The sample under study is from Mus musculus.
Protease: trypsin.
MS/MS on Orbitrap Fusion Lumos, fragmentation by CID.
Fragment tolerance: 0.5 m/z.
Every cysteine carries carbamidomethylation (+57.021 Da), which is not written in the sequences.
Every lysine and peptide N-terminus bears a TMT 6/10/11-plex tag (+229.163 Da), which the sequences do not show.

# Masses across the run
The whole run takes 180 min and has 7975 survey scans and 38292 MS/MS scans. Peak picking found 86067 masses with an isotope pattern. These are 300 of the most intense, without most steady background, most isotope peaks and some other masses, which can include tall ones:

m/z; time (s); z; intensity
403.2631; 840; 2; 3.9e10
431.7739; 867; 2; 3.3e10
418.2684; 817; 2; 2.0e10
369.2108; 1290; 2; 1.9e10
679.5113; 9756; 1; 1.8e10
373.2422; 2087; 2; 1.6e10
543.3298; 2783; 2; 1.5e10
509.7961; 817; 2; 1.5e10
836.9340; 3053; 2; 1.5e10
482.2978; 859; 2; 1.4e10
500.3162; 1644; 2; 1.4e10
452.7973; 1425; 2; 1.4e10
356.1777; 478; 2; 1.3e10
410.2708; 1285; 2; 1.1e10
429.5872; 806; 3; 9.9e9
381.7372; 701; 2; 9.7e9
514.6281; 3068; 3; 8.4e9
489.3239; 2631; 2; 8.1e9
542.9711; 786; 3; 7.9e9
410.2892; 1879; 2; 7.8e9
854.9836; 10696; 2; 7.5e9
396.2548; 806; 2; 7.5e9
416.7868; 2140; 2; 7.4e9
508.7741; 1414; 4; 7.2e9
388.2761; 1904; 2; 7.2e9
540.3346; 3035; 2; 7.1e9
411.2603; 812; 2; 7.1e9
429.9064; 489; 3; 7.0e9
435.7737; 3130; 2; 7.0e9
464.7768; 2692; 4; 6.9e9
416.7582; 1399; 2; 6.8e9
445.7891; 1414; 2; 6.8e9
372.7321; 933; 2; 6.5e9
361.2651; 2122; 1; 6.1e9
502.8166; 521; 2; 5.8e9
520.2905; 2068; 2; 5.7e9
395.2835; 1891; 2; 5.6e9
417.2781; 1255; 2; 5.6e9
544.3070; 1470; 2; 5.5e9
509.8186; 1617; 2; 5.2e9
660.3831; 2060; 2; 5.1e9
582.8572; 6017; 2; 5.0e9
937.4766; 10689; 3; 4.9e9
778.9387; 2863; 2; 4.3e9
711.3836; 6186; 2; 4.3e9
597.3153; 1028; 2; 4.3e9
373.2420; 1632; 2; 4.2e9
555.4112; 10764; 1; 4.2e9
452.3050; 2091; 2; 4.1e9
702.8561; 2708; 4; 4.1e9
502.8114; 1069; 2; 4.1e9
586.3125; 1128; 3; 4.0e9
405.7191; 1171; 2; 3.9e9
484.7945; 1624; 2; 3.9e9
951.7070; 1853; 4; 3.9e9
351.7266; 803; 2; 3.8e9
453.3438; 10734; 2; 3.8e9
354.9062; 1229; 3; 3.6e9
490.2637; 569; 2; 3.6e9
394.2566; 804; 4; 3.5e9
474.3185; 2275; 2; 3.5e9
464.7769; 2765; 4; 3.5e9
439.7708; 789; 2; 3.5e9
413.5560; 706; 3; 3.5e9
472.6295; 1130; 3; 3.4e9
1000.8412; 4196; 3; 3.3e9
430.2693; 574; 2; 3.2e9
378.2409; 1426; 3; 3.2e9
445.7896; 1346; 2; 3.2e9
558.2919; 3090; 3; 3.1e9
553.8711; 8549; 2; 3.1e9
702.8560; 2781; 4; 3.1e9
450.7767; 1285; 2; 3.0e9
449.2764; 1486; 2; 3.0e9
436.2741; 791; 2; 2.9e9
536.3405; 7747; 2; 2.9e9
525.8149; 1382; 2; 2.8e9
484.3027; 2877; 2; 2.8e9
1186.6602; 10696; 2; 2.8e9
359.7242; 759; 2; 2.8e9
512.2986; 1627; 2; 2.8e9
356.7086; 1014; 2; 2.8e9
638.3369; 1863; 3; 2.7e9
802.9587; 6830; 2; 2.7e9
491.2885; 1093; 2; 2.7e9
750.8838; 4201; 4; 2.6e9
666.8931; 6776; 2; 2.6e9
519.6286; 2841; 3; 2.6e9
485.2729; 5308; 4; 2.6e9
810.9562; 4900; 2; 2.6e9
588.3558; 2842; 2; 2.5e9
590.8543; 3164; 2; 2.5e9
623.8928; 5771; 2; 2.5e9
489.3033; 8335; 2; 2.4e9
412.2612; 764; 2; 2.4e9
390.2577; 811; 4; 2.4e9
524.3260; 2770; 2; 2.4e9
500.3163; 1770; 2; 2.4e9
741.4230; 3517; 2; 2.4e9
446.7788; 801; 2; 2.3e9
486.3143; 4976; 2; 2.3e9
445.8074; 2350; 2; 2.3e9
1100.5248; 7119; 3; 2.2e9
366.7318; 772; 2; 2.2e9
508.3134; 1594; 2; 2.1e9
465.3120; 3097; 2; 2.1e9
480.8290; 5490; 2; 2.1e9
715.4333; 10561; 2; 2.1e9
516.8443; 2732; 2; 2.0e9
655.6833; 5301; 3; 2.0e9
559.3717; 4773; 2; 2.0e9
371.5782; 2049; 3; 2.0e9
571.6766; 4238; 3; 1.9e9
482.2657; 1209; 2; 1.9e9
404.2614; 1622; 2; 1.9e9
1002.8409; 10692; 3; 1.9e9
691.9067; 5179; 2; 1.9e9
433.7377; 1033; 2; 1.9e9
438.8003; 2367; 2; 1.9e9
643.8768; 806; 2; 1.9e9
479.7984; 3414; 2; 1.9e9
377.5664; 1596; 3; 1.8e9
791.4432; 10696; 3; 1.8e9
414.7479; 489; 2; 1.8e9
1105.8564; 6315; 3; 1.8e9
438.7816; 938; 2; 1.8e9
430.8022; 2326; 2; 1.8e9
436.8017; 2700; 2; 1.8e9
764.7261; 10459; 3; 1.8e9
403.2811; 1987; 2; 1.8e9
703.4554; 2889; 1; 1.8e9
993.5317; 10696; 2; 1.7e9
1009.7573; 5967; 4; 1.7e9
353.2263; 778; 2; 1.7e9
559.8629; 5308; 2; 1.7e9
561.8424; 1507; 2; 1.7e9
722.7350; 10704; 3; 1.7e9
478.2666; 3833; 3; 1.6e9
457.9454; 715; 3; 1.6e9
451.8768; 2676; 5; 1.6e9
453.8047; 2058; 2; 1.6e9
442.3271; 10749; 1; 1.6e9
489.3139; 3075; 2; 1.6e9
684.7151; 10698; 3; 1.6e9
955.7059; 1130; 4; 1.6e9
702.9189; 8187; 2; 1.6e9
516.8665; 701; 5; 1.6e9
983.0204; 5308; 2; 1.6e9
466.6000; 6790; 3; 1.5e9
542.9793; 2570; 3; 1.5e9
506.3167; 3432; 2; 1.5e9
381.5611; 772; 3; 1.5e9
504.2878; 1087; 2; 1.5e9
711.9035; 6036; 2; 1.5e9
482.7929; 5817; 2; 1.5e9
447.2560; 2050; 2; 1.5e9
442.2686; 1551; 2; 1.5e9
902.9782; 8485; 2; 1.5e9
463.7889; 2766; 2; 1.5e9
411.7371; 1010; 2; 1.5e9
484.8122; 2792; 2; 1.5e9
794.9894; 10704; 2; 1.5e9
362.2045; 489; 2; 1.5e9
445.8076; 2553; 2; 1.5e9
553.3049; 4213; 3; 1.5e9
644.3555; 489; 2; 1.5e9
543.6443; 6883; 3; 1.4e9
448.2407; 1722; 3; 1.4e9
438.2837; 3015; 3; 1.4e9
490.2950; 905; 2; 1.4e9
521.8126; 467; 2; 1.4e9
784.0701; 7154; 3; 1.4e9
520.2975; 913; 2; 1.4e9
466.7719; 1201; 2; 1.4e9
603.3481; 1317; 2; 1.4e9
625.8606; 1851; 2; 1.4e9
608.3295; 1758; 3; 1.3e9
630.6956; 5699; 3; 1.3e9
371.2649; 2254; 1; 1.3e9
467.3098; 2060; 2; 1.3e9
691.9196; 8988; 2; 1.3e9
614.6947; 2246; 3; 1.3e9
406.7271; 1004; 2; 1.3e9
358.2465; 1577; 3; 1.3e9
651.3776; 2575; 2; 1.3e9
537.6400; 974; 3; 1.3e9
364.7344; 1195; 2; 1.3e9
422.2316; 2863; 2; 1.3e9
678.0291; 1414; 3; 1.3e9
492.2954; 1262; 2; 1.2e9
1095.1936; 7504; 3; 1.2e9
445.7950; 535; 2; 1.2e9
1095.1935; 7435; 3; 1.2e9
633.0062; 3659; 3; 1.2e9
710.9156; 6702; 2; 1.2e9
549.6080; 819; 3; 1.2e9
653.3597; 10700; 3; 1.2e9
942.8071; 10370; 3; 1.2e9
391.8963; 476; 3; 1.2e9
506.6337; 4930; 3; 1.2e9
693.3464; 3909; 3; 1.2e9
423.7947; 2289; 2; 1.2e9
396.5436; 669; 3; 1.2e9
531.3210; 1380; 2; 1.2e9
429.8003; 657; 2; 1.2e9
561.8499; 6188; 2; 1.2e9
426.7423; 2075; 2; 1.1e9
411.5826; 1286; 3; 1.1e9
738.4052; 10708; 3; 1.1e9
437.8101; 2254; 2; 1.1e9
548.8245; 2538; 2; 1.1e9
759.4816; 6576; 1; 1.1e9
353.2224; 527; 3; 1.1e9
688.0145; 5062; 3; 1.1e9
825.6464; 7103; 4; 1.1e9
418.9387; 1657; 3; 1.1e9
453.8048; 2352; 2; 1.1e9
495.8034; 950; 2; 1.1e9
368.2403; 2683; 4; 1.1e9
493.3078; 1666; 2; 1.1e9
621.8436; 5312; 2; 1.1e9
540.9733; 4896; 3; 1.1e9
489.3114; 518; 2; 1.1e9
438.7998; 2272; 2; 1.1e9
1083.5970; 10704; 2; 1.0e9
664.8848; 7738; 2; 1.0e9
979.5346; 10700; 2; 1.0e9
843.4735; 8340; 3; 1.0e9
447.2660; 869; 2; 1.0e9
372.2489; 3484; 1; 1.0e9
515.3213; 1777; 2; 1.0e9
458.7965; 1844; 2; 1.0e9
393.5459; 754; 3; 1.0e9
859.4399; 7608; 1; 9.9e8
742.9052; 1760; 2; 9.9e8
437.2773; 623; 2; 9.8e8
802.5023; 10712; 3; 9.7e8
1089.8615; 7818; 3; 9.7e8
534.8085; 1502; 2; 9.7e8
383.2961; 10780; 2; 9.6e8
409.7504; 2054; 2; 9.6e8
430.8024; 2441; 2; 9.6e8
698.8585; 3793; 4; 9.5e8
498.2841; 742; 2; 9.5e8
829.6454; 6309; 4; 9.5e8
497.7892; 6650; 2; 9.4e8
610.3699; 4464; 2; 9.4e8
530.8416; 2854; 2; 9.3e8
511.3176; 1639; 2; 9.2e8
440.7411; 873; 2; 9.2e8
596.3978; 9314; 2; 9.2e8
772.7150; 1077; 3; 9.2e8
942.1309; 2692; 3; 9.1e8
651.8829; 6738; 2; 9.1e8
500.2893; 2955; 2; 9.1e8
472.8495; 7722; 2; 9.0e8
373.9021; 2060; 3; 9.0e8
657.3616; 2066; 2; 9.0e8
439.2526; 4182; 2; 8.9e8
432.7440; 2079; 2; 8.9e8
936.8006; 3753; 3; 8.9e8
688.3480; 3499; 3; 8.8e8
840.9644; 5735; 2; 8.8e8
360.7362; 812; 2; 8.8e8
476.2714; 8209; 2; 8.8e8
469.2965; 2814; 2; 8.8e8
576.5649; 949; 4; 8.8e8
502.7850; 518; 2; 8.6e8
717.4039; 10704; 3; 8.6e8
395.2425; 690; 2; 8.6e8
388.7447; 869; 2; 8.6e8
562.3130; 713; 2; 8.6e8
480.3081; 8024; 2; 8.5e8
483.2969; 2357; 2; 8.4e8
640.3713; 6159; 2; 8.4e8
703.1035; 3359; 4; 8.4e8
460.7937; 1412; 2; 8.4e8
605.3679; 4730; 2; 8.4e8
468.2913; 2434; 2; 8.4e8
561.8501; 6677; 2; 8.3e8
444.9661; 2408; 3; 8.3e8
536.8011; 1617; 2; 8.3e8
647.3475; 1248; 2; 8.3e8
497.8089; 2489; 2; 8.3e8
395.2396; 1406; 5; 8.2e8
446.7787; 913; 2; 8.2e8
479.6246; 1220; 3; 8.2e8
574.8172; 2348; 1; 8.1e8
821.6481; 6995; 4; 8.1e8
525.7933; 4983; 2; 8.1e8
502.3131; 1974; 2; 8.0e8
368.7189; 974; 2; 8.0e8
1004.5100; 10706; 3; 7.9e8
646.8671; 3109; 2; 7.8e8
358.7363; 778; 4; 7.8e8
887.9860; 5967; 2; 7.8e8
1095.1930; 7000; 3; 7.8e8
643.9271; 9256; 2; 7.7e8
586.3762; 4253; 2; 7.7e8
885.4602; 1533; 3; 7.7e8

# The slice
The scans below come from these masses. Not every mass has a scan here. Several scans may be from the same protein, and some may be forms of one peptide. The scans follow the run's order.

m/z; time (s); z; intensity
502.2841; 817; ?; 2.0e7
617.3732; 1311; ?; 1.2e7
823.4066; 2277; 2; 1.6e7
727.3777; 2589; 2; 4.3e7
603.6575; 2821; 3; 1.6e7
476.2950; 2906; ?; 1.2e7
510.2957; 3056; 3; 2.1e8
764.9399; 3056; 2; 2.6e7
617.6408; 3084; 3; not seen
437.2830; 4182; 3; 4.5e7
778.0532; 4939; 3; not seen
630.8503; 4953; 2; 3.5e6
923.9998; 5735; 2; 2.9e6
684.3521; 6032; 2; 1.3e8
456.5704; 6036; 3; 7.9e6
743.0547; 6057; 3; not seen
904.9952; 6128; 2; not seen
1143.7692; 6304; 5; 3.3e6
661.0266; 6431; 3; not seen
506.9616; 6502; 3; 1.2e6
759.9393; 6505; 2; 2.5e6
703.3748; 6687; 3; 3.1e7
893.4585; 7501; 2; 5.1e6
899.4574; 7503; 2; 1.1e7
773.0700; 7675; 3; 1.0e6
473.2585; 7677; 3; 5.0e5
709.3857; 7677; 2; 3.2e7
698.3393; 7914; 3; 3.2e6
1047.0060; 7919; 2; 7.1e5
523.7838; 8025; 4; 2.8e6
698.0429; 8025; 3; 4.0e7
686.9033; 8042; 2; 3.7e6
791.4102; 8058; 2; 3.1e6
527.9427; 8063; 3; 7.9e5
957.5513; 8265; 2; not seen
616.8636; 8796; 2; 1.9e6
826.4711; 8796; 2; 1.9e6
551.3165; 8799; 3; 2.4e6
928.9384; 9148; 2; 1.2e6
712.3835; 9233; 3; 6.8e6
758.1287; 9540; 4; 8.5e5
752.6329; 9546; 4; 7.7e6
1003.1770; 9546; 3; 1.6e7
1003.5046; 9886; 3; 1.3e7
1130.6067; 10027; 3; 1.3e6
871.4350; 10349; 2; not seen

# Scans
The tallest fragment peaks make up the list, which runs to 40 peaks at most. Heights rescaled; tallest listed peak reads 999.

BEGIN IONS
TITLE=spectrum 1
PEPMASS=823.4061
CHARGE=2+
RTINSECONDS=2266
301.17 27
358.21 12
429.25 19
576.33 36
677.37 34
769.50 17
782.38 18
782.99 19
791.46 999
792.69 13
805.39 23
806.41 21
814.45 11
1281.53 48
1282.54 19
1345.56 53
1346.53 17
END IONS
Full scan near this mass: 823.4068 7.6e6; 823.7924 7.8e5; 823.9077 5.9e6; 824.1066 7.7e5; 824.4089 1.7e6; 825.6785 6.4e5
Peak labels:
1345.56,y13
301.17,b1 +A
1346.53,y13 isotope
Hits:
1. APSTYGGM[Oxidation]SVTSSR - 0.60
Protein: Keratin, type I cytoskeletal 14 (Krt14, Q61781) (or a close relative), if the peptide is right

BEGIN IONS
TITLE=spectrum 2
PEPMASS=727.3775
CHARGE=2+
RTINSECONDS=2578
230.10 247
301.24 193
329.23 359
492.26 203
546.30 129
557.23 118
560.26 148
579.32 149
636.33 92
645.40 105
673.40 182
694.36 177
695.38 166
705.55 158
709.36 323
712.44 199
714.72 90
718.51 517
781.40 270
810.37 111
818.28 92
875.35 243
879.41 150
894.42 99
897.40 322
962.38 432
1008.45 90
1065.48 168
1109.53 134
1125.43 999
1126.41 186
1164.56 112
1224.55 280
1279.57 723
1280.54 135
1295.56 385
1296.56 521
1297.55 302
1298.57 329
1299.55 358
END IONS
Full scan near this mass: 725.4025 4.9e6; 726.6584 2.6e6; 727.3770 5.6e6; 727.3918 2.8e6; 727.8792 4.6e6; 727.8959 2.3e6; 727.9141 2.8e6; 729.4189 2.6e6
Peak labels:
557.23,y5
818.28,y8 +SSS
875.35,y9 +G
962.38,y10 +S
1125.43,y11 +Y
329.23,b1 +V
492.26,b2 +Y
579.32,b3 +S
636.33,b4 +G
810.37,b6 +SS
897.40,b7 +S
1065.48,b9 +PA
1164.56,b10 +V
1279.57,b11 +D
879.41,b7-18
301.24,a1
718.51,parent-18^2
1126.41,y11 isotope
1280.54,b11 isotope
Hits:
1. VYSGSSSPAVDR - 0.99
Protein: Retinal-specific phospholipid-transporting ATPase ABCA4 (Abca4, O35600)

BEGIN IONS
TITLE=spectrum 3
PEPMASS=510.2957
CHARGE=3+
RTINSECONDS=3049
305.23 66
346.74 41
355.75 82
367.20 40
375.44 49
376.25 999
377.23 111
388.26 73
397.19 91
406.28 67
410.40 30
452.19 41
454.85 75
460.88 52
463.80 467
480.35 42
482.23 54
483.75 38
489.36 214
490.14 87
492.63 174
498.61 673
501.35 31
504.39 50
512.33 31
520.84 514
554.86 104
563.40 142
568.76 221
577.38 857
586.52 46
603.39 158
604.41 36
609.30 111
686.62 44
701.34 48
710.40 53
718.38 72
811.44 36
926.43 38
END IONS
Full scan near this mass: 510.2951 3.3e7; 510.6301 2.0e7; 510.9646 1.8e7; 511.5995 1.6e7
Peak labels:
376.25,y1 +K
489.36,y2 +I
603.39,y3 +N
718.38,y4 +D
410.40,y5^2 +T
460.88,y6^2 +T
367.20,b1 +H
480.35,b2 +L
609.30,b3 +E
305.23,b3^2
710.40,b4 +T
355.75,b4^2
811.44,b5 +T
406.28,b5^2
926.43,b6 +D
463.80,b6^2
520.84,b7^2 +N
577.38,b8^2 +I
701.34,y4-17
397.19,b5-18^2
568.76,b8-17^2 or b8-18^2
377.23,y1 isotope
604.41,y3 isotope
Hits:
1. HLETTDNIK - 0.99
Protein: Retinal-specific phospholipid-transporting ATPase ABCA4 (Abca4, O35600)

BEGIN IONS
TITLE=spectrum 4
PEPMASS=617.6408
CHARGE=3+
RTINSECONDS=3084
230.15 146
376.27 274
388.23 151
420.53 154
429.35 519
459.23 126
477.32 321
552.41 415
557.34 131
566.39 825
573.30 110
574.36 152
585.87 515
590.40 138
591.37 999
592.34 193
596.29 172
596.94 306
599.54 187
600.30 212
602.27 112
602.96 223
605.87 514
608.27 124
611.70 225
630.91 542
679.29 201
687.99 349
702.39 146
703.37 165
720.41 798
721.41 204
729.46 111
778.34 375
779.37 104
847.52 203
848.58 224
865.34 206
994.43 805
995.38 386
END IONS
Peak labels:
376.27,y1 +K
477.32,y2 +T
591.37,y3 +N
720.41,y4 +E
429.35,y5^2 +H
608.27,b2 +W[Dioxidation]C
679.29,b3 +A
778.34,b4 +V
865.34,b5 +S
994.43,b6 +E
566.39,b7^2 +H
630.91,b8^2 +E
687.99,b9^2 +N
573.30,y3-18
574.36,y3-17
703.37,y4-17
557.34,b7-18^2
729.46,b10-18^2
702.39,y10^2 or y4-18
611.70,parent-18^3
592.34,y3 isotope
721.41,y4 isotope
779.37,b4 isotope
995.38,b6 isotope
Hits:
1. W[Dioxidation]CAVSEHENTK - 0.90
Protein: Serotransferrin (Tf, Q921I1)

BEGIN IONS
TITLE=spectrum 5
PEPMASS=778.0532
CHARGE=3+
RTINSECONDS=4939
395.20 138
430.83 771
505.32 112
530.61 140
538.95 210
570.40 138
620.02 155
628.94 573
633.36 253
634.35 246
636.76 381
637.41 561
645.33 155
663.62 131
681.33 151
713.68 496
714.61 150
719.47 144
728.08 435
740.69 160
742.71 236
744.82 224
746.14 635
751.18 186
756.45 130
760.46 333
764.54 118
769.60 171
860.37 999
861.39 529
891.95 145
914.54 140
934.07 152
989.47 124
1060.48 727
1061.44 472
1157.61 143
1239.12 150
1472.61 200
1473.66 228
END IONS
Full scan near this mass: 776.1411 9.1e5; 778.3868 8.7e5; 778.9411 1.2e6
Peak labels:
505.32,y2 +EK
860.37,y5 +PEE
430.83,y5^2
989.47,y6 +E
538.95,y7^2 +S
636.76,y9^2 +PV
751.18,y11^2 +QT
1060.48,b7
1157.61,b8 +P
628.94,b9^2 +V
1472.61,b11 +SE
914.54,b14^2 +PEE
570.40,b8-18^2
620.02,b9-18^2
728.08,b11-18^2
861.39,y5 isotope
1061.44,b7 isotope
1473.66,b11 isotope
Hits:
1. EVEN[Deamidated]EQTPVSEPEEEK - 0.80
2. EVENEQ[Deamidated]TPVSEPEEEK - 0.10
Protein: Band 4.1-like protein 2 (Epb41l2, O70318)

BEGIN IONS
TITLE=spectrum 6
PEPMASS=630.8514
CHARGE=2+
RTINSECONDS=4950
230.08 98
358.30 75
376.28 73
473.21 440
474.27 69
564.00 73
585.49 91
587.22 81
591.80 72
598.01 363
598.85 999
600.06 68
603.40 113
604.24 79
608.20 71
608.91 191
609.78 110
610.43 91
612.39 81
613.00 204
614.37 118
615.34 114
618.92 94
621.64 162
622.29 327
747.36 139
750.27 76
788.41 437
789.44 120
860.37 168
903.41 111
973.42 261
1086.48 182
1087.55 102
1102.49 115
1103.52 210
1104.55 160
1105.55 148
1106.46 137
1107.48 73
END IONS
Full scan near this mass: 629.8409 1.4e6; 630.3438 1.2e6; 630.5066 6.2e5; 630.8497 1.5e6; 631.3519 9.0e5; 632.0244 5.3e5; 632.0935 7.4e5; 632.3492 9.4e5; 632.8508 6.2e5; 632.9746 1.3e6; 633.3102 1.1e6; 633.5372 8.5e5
Peak labels:
788.41,y6
903.41,y7 +D
358.30,b1 +Q
473.21,b2 +D
587.22,b3 +N
747.36,b4 +C
860.37,b5 +I
973.42,b6 +L
1086.48,b7 +L
622.29,parent-18^2
474.27,b2 isotope
789.44,y6 isotope
1087.55,b7 isotope
Hits:
1. QDNCILLR - 0.99
Protein: Intermembrane lipid transfer protein VPS13A (Vps13a, Q5H8C4)

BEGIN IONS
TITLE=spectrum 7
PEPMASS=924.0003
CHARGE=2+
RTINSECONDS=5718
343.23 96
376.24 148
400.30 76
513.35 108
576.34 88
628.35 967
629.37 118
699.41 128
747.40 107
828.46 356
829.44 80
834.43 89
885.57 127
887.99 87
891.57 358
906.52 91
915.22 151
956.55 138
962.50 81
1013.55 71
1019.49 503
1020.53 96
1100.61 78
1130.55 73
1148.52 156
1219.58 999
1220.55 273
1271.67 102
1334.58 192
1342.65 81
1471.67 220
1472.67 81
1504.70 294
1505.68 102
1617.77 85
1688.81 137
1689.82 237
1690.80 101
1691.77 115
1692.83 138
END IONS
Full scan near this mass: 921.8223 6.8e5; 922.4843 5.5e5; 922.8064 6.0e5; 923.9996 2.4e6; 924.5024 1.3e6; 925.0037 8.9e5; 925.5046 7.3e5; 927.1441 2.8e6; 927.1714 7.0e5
Peak labels:
376.24,y1 +K
576.34,y3 +AE
747.40,y5 +GN
834.43,y6 +S
891.57,y7 +G
962.50,y8 +A
1019.49,y9 +G
1148.52,y10 +E
1219.58,y11 +A
1334.58,y12 +D
1504.70,y14 +GL
343.23,b1 +I
400.30,b2 +G
513.35,b3 +L
628.35,b4 +D
699.41,b5 +A
828.46,b6 +E
885.57,b7 +G
956.55,b8 +A
1013.55,b9 +G
1100.61,b10 +S
1271.67,b12 +GN
1342.65,b13 +A
1471.67,b14 +E
1130.55,y10-18
915.22,parent-18^2
629.37,b4 isotope
829.44,b6 isotope
1020.53,y9 isotope
1220.55,y11 isotope
1472.67,b14 isotope
1505.68,y14 isotope
Hits:
1. IGLDAEGAGSGNAEK - 0.99
Protein: Uroporphyrinogen-III synthase (Uros, P51163)

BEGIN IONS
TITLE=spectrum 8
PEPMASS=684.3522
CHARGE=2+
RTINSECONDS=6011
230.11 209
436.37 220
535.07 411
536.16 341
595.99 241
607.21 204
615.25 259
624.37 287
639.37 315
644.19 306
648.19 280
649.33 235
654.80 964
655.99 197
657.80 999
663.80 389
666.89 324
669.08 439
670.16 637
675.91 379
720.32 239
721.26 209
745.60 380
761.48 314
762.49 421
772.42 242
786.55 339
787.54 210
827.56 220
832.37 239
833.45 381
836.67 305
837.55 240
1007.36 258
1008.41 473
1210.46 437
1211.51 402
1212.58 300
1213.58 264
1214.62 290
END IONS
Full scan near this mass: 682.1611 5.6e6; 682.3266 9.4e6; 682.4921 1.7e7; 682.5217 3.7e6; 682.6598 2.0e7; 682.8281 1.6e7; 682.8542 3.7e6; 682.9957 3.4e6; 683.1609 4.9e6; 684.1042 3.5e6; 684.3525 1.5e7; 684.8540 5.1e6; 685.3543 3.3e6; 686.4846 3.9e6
Peak labels:
536.16,y5
607.21,y6 +A
720.32,y7 +L
833.45,y8 +I
1007.36,y10 +SS
535.07,b3 +MSS
648.19,b4 +I
761.48,b5 +L
832.37,b6 +A
Hits:
1. MSSILAGGSCR - 0.99
Protein: Keratin, type I cytoskeletal 14 (Krt14, Q61781) (or a close relative)

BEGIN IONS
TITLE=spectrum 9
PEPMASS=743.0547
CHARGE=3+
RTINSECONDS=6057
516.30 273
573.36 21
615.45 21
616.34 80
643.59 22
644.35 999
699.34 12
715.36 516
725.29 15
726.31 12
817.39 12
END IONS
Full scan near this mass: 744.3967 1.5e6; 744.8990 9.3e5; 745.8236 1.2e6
Peak labels:
615.45,y3-17
Hits:
1. VTEDAGAGSM[Oxidation]FVGGAQQK - 0.60
Protein: Retinal-specific phospholipid-transporting ATPase ABCA4 (Abca4, O35600), if the peptide is right

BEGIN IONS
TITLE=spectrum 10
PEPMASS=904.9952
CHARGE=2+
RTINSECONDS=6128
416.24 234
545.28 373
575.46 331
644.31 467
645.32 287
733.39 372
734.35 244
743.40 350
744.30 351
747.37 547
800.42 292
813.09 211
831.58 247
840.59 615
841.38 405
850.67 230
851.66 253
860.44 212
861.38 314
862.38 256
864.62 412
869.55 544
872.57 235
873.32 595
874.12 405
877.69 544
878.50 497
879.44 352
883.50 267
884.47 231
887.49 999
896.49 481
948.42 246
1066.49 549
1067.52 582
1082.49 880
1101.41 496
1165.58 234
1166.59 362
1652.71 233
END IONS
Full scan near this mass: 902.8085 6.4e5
Peak labels:
575.46,y4
878.50,y7 +TTT
1066.49,y9 +GM
1165.58,y10 +V
733.39,y13^2 +AEV
416.24,b2 +DA
545.28,b3 +E
644.31,b4 +V
743.40,b5 +V
800.42,b6 +G
860.44,y7-18
879.44,y7 isotope
Hits:
1. DAEVVGMTTTGAAK - 0.99
Protein: NFX1-type zinc finger-containing protein 1 (Znfx1, Q8R151)

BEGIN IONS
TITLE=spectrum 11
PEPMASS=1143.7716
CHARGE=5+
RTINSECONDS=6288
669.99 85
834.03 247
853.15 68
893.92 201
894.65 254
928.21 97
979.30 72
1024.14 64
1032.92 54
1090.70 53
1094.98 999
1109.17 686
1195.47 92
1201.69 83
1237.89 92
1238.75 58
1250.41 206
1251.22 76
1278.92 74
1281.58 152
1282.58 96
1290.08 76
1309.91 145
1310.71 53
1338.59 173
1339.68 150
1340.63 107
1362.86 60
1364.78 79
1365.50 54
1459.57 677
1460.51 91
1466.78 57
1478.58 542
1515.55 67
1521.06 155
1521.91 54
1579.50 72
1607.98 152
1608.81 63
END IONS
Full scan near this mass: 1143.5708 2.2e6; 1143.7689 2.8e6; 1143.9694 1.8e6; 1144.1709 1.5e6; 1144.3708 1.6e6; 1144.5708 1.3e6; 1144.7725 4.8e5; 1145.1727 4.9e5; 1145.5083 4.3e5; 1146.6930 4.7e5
Peak labels: no ion series assigned
Hits: no confident match

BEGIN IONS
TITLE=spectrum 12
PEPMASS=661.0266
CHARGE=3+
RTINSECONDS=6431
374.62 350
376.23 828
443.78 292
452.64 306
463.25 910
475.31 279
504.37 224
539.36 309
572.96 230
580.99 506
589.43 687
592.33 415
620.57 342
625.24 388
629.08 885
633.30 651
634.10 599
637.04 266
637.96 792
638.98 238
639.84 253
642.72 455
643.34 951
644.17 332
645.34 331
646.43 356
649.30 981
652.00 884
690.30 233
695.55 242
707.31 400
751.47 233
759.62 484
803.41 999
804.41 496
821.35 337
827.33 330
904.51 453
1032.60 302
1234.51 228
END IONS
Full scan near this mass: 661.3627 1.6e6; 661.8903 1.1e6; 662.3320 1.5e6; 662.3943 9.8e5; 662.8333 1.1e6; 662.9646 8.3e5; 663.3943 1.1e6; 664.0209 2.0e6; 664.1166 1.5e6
Peak labels:
376.23,y1 +K
463.25,y2 +S
592.33,y3 +E
707.31,y4 +D
821.35,y5 +N
475.31,y6^2 +Q
539.36,y7^2 +Q
646.43,y9^2 +LT
904.51,b6
452.64,b6^2
1032.60,b7 +Q
580.99,b8^2 +Q
637.96,b9^2 +N
695.55,b10^2 +D
443.78,b6-18^2
589.43,b3 or y8^2
690.30,b4 or y4-17
Hits:
1. M[Oxidation]VLTLTQQNDESK - 0.99
Protein: Pericentriolar material 1 protein (Pcm1, Q9R0L6)

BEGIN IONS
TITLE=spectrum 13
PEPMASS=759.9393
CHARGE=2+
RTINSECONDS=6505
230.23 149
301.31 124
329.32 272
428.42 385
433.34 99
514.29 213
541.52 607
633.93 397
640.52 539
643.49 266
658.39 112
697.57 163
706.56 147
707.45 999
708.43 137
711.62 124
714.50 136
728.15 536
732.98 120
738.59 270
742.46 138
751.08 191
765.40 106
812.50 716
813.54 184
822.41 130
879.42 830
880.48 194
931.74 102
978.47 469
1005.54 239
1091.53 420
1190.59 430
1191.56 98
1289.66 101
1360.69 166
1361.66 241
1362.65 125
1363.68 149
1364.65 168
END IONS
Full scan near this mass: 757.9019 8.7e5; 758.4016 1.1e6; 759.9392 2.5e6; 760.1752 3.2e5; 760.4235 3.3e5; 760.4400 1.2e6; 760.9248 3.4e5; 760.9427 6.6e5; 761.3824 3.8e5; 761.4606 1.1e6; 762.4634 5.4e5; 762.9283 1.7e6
Peak labels:
433.34,y2 +GK
707.45,y5 +GGC
822.41,y6 +D
879.42,y7 +G
978.47,y8 +V
1091.53,y9 +L
1190.59,y10 +V
329.32,b1 +V
428.42,b2 +V
541.52,b3 +L
640.52,b4 +V
697.57,b5 +G
812.50,b6 +D
301.31,a1
751.08,parent-18^2
708.43,y5 isotope
813.54,b6 isotope
880.48,y7 isotope
1191.56,y10 isotope
Hits:
1. VVLVGDGGCGK - 0.99
Protein: Rho-related GTP-binding protein RhoD (Rhod, P97348)

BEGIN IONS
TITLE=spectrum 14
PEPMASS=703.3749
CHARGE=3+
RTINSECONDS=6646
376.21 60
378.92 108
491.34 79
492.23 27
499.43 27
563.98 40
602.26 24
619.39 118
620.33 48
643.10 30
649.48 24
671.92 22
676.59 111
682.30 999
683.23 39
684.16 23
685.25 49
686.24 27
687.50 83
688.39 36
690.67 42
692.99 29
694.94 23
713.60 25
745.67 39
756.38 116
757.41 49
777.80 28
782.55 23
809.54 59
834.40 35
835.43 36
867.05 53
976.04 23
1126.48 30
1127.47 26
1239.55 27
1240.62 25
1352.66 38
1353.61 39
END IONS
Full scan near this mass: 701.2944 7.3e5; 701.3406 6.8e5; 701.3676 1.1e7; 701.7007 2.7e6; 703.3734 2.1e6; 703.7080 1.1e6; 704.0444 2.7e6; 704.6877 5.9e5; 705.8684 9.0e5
Peak labels:
376.21,y1 +K
491.34,y2 +D
619.39,y3 +Q
756.38,y4 +H
378.92,y4^2
834.40,b5
499.43,b6^2 +Y
1126.48,b7 +E
563.98,b7^2
1239.55,b8 +L
1352.66,b9 +I
676.59,b9^2
809.54,b11^2 +HQ
602.26,y3-17
492.23,y2 isotope
1127.47,b7 isotope
1240.62,b8 isotope
1353.61,b9 isotope
Hits:
1. M[Oxidation]SIQEYELIHQDK - 0.99
Protein: Phosducin (Pdc, Q9QW08)

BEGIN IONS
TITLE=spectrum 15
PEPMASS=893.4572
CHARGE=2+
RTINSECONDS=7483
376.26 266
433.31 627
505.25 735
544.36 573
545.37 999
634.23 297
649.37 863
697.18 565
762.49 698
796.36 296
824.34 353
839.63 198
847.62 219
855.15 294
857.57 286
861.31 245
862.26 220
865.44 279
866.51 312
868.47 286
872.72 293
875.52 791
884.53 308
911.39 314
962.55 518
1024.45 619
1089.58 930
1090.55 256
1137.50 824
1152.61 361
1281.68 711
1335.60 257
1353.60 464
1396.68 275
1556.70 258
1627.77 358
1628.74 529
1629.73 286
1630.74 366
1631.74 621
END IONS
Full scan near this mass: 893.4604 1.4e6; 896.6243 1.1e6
Peak labels:
376.26,y1 +K
433.31,y2 +G
649.37,y4 +SE
762.49,y5 +I
875.52,y6 +I
962.55,y7 +S
1152.61,y8 +W[Trp->Kynurenin]
1281.68,y9 +E
1396.68,y10 +D
505.25,b2 +CD
634.23,b3 +E
824.34,b4 +W[Trp->Kynurenin]
911.39,b5 +S
1024.45,b6 +I
1137.50,b7 +I
1353.60,b9 +SE
544.36,y3-18
857.57,y6-18
1335.60,b9-18
796.36,a4
884.53,parent-18^2
Hits:
1. CDEW[Trp->Kynurenin]SIISEGK - 0.90
Protein: Serotransferrin (Tf, Q921I1)

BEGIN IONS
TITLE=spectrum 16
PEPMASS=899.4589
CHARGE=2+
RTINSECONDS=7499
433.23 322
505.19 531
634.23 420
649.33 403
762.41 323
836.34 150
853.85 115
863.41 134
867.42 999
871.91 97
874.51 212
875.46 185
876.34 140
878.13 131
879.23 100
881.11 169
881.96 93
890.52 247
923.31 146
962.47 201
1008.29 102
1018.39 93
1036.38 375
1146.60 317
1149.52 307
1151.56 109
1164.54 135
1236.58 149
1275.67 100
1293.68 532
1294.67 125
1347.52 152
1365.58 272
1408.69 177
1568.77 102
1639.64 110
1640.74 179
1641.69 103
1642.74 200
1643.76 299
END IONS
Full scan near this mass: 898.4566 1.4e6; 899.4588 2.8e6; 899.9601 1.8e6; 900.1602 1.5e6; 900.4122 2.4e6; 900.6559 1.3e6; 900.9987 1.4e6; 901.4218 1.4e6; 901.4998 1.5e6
Against scan 15, the neutral mass is about 12.00 Da heavier. Shared peaks include scan 15's b2, b3, y2, y4, y5, y6 and y7. Shifted by that mass: scan 15's b4 to 836.34, b5 to 923.31, b6 to 1036.38, b7 to 1149.52, b9 to 1365.58.
Peak labels:
433.23,y2 +GK
649.33,y4 +SE
762.41,y5 +I
875.46,y6 +I
962.47,y7 +S
1164.54,y8 +W[Oxidation]
1293.68,y9 +E
1408.69,y10 +D
505.19,b2 +CD
634.23,b3 +E
836.34,b4 +W[Oxidation]
923.31,b5 +S
1036.38,b6 +I
1149.52,b7 +I
1236.58,b8 +S
1365.58,b9 +E
1275.67,y9-18
1018.39,b6-18
1347.52,b9-18
890.52,parent-18^2
1294.67,y9 isotope
Hits:
1. CDEW[Oxidation]SIISEGK - 0.90
Protein: Serotransferrin (Tf, Q921I1)

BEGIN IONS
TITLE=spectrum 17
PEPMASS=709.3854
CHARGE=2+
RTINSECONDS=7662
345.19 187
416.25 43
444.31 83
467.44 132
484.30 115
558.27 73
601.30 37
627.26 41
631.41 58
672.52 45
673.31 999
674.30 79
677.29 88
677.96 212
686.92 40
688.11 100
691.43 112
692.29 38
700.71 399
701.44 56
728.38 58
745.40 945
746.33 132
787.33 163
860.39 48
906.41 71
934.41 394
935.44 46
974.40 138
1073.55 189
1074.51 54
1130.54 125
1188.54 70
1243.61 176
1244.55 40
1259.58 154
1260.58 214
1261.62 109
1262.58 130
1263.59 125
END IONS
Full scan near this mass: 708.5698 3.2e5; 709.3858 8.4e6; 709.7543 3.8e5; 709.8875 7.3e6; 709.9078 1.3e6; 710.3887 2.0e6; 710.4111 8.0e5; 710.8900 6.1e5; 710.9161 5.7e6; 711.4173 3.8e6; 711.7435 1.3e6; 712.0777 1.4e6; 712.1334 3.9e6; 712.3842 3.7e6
Peak labels:
484.30,y4
631.41,y5 +F
745.40,y6 +N
860.39,y7 +D
974.40,y8 +N
1073.55,y9 +V
345.19,b1 +D
444.31,b2 +V
558.27,b3 +N
673.31,b4 +D
787.33,b5 +N
934.41,b6 +F
1130.54,b8 +PV
1243.61,b9 +L
728.38,y6-17
416.25,a2
906.41,a6
700.71,parent-18^2
674.30,b4 isotope
746.33,y6 isotope
935.44,b6 isotope
1074.51,y9 isotope
1244.55,b9 isotope
Hits:
1. DVNDNFPVLR - 0.99
Protein: Desmoglein-3 (Dsg3, O35902)

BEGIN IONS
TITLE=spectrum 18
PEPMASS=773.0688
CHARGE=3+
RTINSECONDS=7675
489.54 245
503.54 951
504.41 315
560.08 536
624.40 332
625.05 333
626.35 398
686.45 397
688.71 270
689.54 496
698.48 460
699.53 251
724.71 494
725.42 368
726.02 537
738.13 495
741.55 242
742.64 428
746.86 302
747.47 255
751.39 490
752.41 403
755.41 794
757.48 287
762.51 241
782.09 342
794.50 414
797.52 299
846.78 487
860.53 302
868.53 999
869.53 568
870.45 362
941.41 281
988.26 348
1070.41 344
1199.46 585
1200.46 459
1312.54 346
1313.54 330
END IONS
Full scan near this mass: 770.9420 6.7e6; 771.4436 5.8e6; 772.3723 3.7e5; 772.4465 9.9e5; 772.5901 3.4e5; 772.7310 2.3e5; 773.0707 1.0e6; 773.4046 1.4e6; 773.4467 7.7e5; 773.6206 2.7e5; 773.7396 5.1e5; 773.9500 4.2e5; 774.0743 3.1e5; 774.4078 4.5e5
Peak labels:
626.35,y6
755.41,y7 +E
941.41,y9 +AD
1070.41,y10 +E
1199.46,y11 +E
1312.54,y12 +L
725.42,y13^2 +H
698.48,b5
797.52,b6 +V
868.53,b7 +A
503.54,b8^2 +H
560.08,b9^2 +L
624.40,b10^2 +E
688.71,b11^2 +E
724.71,b12^2 +A
782.09,b13^2 +D
846.78,b14^2 +E
988.26,b17^2 +GPE
699.53,b5 isotope
869.53,b7 isotope
1200.46,y11 isotope
1313.54,y12 isotope
Hits:
1. VAAINVAHLEEADEGPEPAR - 0.99
Protein: Calcium/calmodulin-dependent protein kinase kinase 1 (Camkk1, Q8VBY2)

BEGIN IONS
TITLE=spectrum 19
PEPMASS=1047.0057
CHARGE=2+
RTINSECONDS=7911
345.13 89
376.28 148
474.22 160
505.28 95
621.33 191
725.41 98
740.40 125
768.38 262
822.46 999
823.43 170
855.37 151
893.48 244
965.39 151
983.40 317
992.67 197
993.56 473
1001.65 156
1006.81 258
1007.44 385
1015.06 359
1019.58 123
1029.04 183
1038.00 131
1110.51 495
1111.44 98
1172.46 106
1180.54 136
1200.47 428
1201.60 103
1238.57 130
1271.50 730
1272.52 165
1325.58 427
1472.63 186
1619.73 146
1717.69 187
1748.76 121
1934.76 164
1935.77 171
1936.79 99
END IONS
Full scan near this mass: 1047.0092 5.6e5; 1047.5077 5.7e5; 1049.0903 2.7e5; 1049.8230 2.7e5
Peak labels:
376.28,y1 +K
505.28,y2 +E
725.41,y4 +GY
822.46,y5 +P
893.48,y6 +A
1110.51,y8 +GC
1238.57,y9 +Q
1325.58,y10 +S
1472.63,y11 +F
1619.73,y12 +F
1748.76,y13 +E
345.13,b1 +D
474.22,b2 +E
621.33,b3 +F
768.38,b4 +F
855.37,b5 +S
983.40,b6 +Q
1200.47,b8 +GC
1271.50,b9 +A
1717.69,b13
965.39,b6-18
740.40,a4
1172.46,a8
1038.00,parent-18^2
823.43,y5 isotope
1111.44,y8 isotope
1201.60,b8 isotope
1272.52,b9 isotope
Hits:
1. DEFFSQGCAPGYEK - 0.99
Protein: Serotransferrin (Tf, Q921I1)

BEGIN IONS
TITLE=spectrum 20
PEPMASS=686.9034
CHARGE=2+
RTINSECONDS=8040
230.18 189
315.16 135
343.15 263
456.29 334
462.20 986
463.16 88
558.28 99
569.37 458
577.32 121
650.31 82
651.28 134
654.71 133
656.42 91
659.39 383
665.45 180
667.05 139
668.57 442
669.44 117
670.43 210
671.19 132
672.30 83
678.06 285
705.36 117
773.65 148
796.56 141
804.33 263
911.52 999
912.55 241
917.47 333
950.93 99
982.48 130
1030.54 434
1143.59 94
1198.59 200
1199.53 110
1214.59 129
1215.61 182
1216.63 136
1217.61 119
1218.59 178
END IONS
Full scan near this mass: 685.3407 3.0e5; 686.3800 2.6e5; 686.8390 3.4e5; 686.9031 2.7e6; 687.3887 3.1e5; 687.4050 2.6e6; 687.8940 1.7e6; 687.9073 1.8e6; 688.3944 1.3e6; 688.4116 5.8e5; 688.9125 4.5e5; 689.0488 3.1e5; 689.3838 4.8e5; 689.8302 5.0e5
Peak labels:
462.20,y4
577.32,y5 +D
705.36,y6 +Q
804.33,y7 +V
917.47,y8 +L
1030.54,y9 +L
343.15,b1 +L
456.29,b2 +L
569.37,b3 +L
668.57,b4 +V
796.56,b5 +Q
911.52,b6 +D
982.48,b7 +A
1198.59,b9 +SE
315.16,a1
678.06,parent-18^2
463.16,y4 isotope
669.44,b4 isotope
912.55,b6 isotope
1199.53,b9 isotope
Hits:
1. LLLVQDASER - 0.99
Protein: STARD3 N-terminal-like protein (Stard3nl, Q9DCI3)

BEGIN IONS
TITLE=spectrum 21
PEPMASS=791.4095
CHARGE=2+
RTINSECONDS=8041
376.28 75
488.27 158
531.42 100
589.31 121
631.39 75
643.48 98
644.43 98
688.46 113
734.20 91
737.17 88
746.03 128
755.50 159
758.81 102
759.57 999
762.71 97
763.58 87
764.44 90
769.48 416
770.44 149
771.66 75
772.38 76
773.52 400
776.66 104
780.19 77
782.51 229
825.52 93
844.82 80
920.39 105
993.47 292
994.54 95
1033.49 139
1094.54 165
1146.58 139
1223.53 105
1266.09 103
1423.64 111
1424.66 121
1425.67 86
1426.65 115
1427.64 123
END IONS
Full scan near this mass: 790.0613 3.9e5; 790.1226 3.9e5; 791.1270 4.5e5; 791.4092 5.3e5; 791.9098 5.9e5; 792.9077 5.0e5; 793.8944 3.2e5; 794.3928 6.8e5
Peak labels:
993.47,y8
1094.54,y9 +T
1223.53,y10 +E
488.27,b2 +EE
589.31,b3 +T
773.52,b5 +PS
920.39,b6 +F
1033.49,b7 +L
1146.58,b8 +I
782.51,parent-18^2
994.54,y8 isotope
Hits:
1. EETPSFLITCR - 0.99
Protein: Desmoglein-3 (Dsg3, O35902)

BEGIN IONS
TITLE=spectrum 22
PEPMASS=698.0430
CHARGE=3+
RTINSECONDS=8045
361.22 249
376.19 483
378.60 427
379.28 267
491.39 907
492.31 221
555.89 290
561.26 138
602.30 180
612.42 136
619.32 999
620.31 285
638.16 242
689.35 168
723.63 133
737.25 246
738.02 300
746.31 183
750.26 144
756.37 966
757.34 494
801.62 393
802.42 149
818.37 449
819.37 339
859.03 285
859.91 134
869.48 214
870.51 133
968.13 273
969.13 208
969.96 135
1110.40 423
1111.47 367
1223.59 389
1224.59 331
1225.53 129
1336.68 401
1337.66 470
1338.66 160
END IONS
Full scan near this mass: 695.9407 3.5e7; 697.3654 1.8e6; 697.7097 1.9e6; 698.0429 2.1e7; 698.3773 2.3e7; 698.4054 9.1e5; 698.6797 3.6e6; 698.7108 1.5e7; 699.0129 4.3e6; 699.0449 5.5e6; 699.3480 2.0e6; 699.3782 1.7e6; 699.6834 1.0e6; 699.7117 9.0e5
Relative to scan 14, the neutral mass is about 16.00 Da lighter. Shared peaks include scan 14's y1, y3, y4 and y4^2. Moved by the same mass, divided by the ion's charge: scan 14's b5 to 818.37, b7 to 1110.40, b7^2 to 555.89, b8 to 1223.59, b9 to 1336.68.
Peak labels:
376.19,y1 +K
619.32,y3 +QD
756.37,y4 +H
378.60,y4^2
869.48,y5 +I
638.16,y8^2 +YEL
361.22,b1 +M
561.26,b3 +SI
689.35,b4 +Q
818.37,b5 +E
1110.40,b7 +YE
555.89,b7^2
1223.59,b8 +L
612.42,b8^2
1336.68,b9 +I
737.25,b10^2 +H
801.62,b11^2 +Q
859.03,b12^2 +D
602.30,y3-17
491.39,b6^2 or y2
620.31,y3 isotope
757.34,y4 isotope
870.51,y5 isotope
1111.47,b7 isotope
1224.59,b8 isotope
Hits:
1. MSIQEYELIHQDK - 0.99
Protein: Phosducin (Pdc, Q9QW08)

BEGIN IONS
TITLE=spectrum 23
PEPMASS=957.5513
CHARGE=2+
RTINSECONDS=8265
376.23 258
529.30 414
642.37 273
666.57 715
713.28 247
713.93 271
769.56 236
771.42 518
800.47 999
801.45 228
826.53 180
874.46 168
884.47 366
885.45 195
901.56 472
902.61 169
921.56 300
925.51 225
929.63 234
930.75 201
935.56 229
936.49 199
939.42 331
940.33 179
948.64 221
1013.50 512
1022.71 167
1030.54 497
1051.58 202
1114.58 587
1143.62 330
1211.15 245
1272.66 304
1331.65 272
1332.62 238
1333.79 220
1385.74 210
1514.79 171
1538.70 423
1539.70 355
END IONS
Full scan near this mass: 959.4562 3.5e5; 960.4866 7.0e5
Peak labels:
376.23,y1 +K
800.47,y5
901.56,y6 +T
1030.54,y7 +E
1143.62,y8 +I
1272.66,y9 +E
1385.74,y10 +I
1514.79,y11 +E
529.30,b3 +AVE
642.37,b4 +I
771.42,b5 +E
884.47,b6 +I
1013.50,b7 +E
1114.58,b8 +T
1538.70,b12
948.64,parent-18^2
801.45,y5 isotope
885.45,b6 isotope
902.61,y6 isotope
1539.70,b12 isotope
Hits:
1. AVEIEIETPQQAK - 0.99
Protein: DNA repair protein complementing XP-C cells homolog (Xpc, P51612)

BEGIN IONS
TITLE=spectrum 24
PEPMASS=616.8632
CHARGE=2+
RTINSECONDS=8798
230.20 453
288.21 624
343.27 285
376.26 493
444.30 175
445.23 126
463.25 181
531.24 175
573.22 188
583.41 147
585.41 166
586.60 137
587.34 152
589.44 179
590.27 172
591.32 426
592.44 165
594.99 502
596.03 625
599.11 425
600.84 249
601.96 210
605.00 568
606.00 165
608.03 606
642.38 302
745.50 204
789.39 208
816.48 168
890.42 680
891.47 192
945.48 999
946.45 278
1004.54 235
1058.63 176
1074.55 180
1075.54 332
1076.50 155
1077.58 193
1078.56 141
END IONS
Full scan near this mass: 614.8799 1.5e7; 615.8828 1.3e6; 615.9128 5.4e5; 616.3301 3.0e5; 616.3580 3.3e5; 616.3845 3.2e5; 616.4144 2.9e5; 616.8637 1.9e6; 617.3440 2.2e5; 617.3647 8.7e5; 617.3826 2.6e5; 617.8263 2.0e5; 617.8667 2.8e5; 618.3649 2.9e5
Peak labels:
288.21,y2 +LR
642.38,y6
789.39,y7 +F
890.42,y8 +T
343.27,b1 +I
444.30,b2 +T
591.32,b3 +F
745.50,b5 +PG
816.48,b6 +A
945.48,b7 +E
1058.63,b8 +L
608.03,parent-18^2
592.44,b3 isotope
891.47,y8 isotope
946.45,b7 isotope
Hits:
1. ITFPGAELR - 0.99
Protein: ATP-binding cassette sub-family A member 7 (Abca7, Q91V24)

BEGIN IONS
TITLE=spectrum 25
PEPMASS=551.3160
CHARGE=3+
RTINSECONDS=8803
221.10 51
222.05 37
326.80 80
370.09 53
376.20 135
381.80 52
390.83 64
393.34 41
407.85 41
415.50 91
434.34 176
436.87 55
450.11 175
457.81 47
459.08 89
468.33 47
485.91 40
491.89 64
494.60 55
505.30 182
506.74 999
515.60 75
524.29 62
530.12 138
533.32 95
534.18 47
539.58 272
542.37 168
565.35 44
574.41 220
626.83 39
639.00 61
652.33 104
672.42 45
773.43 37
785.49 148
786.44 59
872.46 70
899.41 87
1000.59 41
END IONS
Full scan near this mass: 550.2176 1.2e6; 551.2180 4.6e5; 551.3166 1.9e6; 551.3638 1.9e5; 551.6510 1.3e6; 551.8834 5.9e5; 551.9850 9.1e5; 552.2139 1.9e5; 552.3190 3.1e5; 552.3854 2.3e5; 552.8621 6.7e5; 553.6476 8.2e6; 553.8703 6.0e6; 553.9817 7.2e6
Peak labels:
376.20,y1 +K
505.30,y2 +E
652.33,y3 +M[Oxidation]
326.80,y3^2
390.83,y4^2 +Q
434.34,y5^2 +S
672.42,b4
785.49,b5 +L
393.34,b5^2
872.46,b6 +S
436.87,b6^2
1000.59,b7 +Q
574.41,b8^2 +M[Oxidation]
639.00,b9^2 +E
491.89,b7-18^2
565.35,b8-18^2
786.44,b5 isotope
Hits:
1. LLDTLSQM[Oxidation]EK - 0.99
Protein: Two pore calcium channel protein 1 (Tpcn1, Q9EQJ0)

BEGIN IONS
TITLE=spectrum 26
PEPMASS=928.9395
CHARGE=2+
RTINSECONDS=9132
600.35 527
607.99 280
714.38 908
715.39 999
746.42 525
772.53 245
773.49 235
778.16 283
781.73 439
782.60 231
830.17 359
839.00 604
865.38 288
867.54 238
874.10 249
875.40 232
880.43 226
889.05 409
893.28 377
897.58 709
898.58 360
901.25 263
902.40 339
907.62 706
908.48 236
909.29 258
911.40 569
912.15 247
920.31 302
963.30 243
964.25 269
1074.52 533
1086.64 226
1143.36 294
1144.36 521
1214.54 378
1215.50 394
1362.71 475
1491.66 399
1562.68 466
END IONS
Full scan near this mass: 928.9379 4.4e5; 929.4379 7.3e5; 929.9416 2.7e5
Peak labels:
772.53,y6
1143.36,y9 +PNC
600.35,b4
714.38,b5 +N
1214.54,b9
920.31,parent-18^2
Hits:
1. GVLTNPNCEFEANY - 0.60
Protein: Protein O-GlcNAcase (Oga, Q9EQQ9), if the peptide is right

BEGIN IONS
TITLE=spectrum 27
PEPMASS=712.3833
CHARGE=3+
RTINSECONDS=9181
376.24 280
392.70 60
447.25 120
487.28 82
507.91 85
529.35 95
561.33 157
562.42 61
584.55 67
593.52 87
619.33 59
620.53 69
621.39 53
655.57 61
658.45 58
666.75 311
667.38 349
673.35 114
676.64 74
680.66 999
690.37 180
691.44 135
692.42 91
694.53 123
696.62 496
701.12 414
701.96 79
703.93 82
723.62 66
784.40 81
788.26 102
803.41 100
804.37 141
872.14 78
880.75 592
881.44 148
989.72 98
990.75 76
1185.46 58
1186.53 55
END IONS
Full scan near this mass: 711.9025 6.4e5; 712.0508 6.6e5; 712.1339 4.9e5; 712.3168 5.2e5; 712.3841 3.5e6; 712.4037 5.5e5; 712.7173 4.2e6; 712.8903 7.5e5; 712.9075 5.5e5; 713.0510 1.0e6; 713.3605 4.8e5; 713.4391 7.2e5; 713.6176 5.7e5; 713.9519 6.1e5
Peak labels:
376.24,y1 +K
447.25,y2 +A
561.33,y3 +N
690.37,y4 +E
803.41,y5 +L
676.64,y10^2
487.28,b3 +GLS
784.40,b6 +PAQ[Deamidated]
392.70,b6^2
529.35,b9^2 +ADS
1185.46,b10 +Q
593.52,b10^2
666.75,b11^2 +F
723.62,b12^2 +L
788.26,b13^2 +E
880.75,b15^2 +NA
673.35,y4-17
562.42,y3 isotope
1186.53,b10 isotope
Hits:
1. GLSPAQ[Deamidated]ADSQFLENAK - 0.95
Protein: Band 4.1-like protein 2 (Epb41l2, O70318)

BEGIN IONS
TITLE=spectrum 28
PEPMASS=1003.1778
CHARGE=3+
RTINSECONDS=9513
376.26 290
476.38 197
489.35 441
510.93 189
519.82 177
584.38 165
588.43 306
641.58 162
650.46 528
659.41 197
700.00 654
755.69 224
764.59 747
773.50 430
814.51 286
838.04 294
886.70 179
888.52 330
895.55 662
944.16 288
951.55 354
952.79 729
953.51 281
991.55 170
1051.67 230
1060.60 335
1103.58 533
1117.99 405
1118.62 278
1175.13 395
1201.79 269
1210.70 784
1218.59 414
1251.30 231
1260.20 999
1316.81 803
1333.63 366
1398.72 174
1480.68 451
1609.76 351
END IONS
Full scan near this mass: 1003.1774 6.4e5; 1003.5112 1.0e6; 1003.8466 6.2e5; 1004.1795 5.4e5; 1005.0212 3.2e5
Peak labels:
376.26,y1 +K
489.35,y2 +L
588.43,y3 +V
659.41,y4 +A
773.50,y5 +N
888.52,y6 +D
1103.58,y8 +SQ
1218.59,y9 +D
1333.63,y10 +D
1480.68,y11 +F
1609.76,y12 +E
814.51,b6
951.55,b7 +H
476.38,b7^2
519.82,b8^2 +S
650.46,b10^2 +FN
1398.72,b11 +V
700.00,b11^2
764.59,b12^2 +E
838.04,b13^2 +F
895.55,b14^2 +D
952.79,b15^2 +D
1060.60,b17^2 +SQ
1117.99,b18^2 +D
1175.13,b19^2 +N
1210.70,b20^2 +A
1260.20,b21^2 +V
1316.81,b22^2 +L
510.93,b8-18^2
584.38,b9-18^2
886.70,b14-18^2
944.16,b15-18^2
1051.67,b17-18^2
1251.30,b21-18^2
641.58,y4-18 or b10-18^2
755.69,b12-18^2 or b12-17^2
Hits:
1. SIVNNGHSFNVEFDDSQDNAVLK - 0.99
Protein: Carbonic anhydrase 2 (Ca2, P00920)

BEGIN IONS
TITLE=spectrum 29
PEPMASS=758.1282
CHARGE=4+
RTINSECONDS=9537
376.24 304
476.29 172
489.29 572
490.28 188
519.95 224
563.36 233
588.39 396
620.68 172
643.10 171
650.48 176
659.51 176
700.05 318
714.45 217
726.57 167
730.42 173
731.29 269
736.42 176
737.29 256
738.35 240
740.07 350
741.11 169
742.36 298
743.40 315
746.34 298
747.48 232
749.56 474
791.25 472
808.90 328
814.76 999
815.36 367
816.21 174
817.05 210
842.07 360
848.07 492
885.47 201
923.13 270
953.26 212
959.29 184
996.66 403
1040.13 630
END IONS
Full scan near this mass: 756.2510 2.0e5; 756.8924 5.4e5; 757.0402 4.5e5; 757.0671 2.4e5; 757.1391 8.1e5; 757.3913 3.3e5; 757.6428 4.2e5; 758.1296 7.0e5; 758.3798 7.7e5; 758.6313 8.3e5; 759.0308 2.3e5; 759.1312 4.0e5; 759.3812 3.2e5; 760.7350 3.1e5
Against scan 28, this peptide measures about 21.97 Da heavier. Recurring here: that scan's b7^2, b10^2, b11^2, b15^2, y1, y2, y3 and y4.
Peak labels:
376.24,y1 +K
489.29,y2 +L
588.39,y3 +V
659.51,y4 +A
563.36,y8^2
923.13,y14^2
1040.13,y16^2 +SF
476.29,b7^2
650.48,b10^2 +SFN
700.05,b11^2 +V
953.26,b15^2
519.95,b8^2 or y7^2
996.66,y15^2 or b16^2
490.28,y2 isotope
Hits:
1. SIVNNGHSFNVEFDDSQDNAVLK with a sodium ion in place of a proton (+21.982 Da); the site is not settled - 0.90
Protein: Carbonic anhydrase 2 (Ca2, P00920)

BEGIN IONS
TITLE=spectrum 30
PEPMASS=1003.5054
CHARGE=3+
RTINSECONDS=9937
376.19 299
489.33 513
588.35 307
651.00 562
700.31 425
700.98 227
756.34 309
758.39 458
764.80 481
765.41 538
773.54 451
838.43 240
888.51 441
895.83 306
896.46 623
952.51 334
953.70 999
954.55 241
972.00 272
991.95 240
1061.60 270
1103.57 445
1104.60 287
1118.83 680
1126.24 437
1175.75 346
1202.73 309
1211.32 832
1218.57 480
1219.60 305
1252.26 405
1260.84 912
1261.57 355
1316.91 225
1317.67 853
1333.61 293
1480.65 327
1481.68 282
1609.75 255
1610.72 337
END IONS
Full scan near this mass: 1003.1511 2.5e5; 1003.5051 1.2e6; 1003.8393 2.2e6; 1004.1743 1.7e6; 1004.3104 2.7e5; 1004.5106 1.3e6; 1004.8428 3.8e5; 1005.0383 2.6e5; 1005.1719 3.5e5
Relative to scan 28, this peptide measures about 0.98 Da heavier. The peaks in common include that scan's y3, y5, y6, y8, y9, y10, y11 and y12.
Peak labels:
376.19,y1 +K
489.33,y2 +L
588.35,y3 +V
773.54,y5 +NA
888.51,y6 +D
1103.57,y8 +SQ
1218.57,y9 +D
1333.61,y10 +D
1480.65,y11 +F
1609.75,y12 +E
1126.24,y18^2
758.39,b5
952.51,b7 +GH
651.00,b10^2 +SFN
700.31,b11^2 +V
764.80,b12^2 +E
838.43,b13^2 +F
895.83,b14^2 +D
953.70,b15^2 +D
1118.83,b18^2 +SQD
1175.75,b19^2 +N
1211.32,b20^2 +A
1260.84,b21^2 +V
1316.91,b22^2 +L
1104.60,y8 isotope
1219.60,y9 isotope
1481.68,y11 isotope
Hits:
1. SIVNN[Deamidated]GHSFNVEFDDSQDNAVLK - 0.85
2. SIVN[Deamidated]NGHSFNVEFDDSQDNAVLK - 0.10
Protein: Carbonic anhydrase 2 (Ca2, P00920)

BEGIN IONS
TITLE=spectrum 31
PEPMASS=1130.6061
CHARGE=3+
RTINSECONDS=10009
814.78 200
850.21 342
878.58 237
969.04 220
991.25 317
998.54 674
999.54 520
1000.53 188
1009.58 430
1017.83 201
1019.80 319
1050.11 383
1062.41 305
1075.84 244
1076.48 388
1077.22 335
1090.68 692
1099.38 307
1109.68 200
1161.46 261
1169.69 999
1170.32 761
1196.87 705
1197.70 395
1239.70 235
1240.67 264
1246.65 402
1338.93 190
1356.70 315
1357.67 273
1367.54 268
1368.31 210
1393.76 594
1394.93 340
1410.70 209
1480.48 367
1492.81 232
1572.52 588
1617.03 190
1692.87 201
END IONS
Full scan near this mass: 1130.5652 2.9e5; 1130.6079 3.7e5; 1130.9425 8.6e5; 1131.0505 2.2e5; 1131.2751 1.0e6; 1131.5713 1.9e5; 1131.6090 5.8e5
Peak labels: no ion series assigned
Hits: no confident match

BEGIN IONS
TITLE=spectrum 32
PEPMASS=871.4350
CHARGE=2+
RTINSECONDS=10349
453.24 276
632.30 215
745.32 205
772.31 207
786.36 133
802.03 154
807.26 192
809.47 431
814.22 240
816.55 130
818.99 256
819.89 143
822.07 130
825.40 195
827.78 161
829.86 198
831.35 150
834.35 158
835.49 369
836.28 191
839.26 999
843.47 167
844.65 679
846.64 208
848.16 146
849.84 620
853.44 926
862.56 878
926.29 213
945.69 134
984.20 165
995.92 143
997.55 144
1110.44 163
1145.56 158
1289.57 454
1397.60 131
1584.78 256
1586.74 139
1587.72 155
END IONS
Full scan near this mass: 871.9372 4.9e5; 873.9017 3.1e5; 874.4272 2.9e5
Peak labels:
453.24,y3 +FMR
839.26,y7
926.29,y8 +S
997.55,y9 +A
1110.44,y10 +L
1397.60,y13 +TGE
632.30,b4
745.32,b5 +L
816.55,b6 +A
1289.57,b11
862.56,parent-18^2
Hits:
1. DTGELASASLDFMR - 0.90
Protein: Protein virilizer homolog (Virma, A2AIV2)

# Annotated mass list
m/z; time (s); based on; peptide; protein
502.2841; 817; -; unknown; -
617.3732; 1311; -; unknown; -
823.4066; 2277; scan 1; APSTYGGM[Oxidation]SVTSSR (uncertain); Krt14 (or a close relative), if the peptide is right
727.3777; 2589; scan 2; VYSGSSSPAVDR; Abca4
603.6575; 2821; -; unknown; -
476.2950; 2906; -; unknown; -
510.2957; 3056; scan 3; HLETTDNIK; Abca4
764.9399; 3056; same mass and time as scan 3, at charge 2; HLETTDNIK; Abca4
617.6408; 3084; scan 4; W[Dioxidation]CAVSEHENTK; Tf
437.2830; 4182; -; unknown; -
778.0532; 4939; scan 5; EVEN[Deamidated]EQTPVSEPEEEK (site uncertain); Epb41l2
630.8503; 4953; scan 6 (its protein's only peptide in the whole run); QDNCILLR; Vps13a (rests on one peptide)
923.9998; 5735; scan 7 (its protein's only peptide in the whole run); IGLDAEGAGSGNAEK; Uros (rests on one peptide)
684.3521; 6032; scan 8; MSSILAGGSCR; Krt14 (or a close relative)
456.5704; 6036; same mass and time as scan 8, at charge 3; MSSILAGGSCR; Krt14 (or a close relative)
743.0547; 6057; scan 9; VTEDAGAGSM[Oxidation]FVGGAQQK (uncertain); Abca4, if the peptide is right
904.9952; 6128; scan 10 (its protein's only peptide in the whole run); DAEVVGMTTTGAAK; Znfx1 (rests on one peptide)
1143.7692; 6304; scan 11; unknown; -
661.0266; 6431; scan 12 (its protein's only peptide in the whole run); M[Oxidation]VLTLTQQNDESK; Pcm1 (rests on one peptide)
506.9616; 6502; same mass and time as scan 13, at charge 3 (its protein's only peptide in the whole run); VVLVGDGGCGK; Rhod (rests on one peptide)
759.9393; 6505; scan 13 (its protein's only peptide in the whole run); VVLVGDGGCGK; Rhod (rests on one peptide)
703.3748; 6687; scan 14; M[Oxidation]SIQEYELIHQDK; Pdc
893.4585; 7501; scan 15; CDEW[Trp->Kynurenin]SIISEGK; Tf
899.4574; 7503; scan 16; CDEW[Oxidation]SIISEGK; Tf
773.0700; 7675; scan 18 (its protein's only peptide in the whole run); VAAINVAHLEEADEGPEPAR; Camkk1 (rests on one peptide)
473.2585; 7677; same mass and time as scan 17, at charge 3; DVNDNFPVLR; Dsg3
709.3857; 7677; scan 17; DVNDNFPVLR; Dsg3
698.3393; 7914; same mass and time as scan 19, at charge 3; DEFFSQGCAPGYEK; Tf
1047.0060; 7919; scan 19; DEFFSQGCAPGYEK; Tf
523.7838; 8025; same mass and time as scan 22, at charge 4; MSIQEYELIHQDK; Pdc
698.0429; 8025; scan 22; MSIQEYELIHQDK; Pdc
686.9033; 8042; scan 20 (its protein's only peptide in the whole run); LLLVQDASER; Stard3nl (rests on one peptide)
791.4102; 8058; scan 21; EETPSFLITCR; Dsg3
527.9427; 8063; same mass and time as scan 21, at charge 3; EETPSFLITCR; Dsg3
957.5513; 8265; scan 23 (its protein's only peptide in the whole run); AVEIEIETPQQAK; Xpc (rests on one peptide)
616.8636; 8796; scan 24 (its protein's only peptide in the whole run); ITFPGAELR; Abca7 (rests on one peptide)
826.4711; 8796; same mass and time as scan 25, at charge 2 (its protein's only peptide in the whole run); LLDTLSQM[Oxidation]EK; Tpcn1 (rests on one peptide)
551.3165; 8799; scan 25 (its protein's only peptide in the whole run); LLDTLSQM[Oxidation]EK; Tpcn1 (rests on one peptide)
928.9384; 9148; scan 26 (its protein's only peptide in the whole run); GVLTNPNCEFEANY (uncertain); Oga, if the peptide is right (rests on one peptide)
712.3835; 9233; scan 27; GLSPAQ[Deamidated]ADSQFLENAK; Epb41l2
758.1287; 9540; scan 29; SIVNNGHSFNVEFDDSQDNAVLK and a sodium ion in place of a proton (+21.982 Da), position not fixed by the fragments; Ca2
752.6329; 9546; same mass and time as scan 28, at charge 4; SIVNNGHSFNVEFDDSQDNAVLK; Ca2
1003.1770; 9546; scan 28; SIVNNGHSFNVEFDDSQDNAVLK; Ca2
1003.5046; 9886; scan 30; SIVNN[Deamidated]GHSFNVEFDDSQDNAVLK (site uncertain); Ca2
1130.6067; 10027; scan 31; unknown; -
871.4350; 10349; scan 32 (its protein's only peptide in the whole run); DTGELASASLDFMR; Virma (rests on one peptide)

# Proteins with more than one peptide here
- Scans 2 and 3: 2 peptides of Retinal-specific phospholipid-transporting ATPase ABCA4 (Abca4, O35600). These scans cover residues 1607-1615 and 1945-1956 of its 2310 residues. Scan 9 may belong here too.
- Scans 4, 15, 16 and 19: 3 peptides of Serotransferrin (Tf, Q921I1). These scans cover residues 27-37, 373-383 and 499-512 of its 697 residues.
- Scans 5 and 27: 2 peptides of Band 4.1-like protein 2 (Epb41l2, O70318). These scans cover residues 29-44 and 377-392 of its 988 residues.
- Scans 17 and 21: 2 peptides of Desmoglein-3 (Dsg3, O35902). These scans cover residues 118-128 and 259-268 of its 993 residues.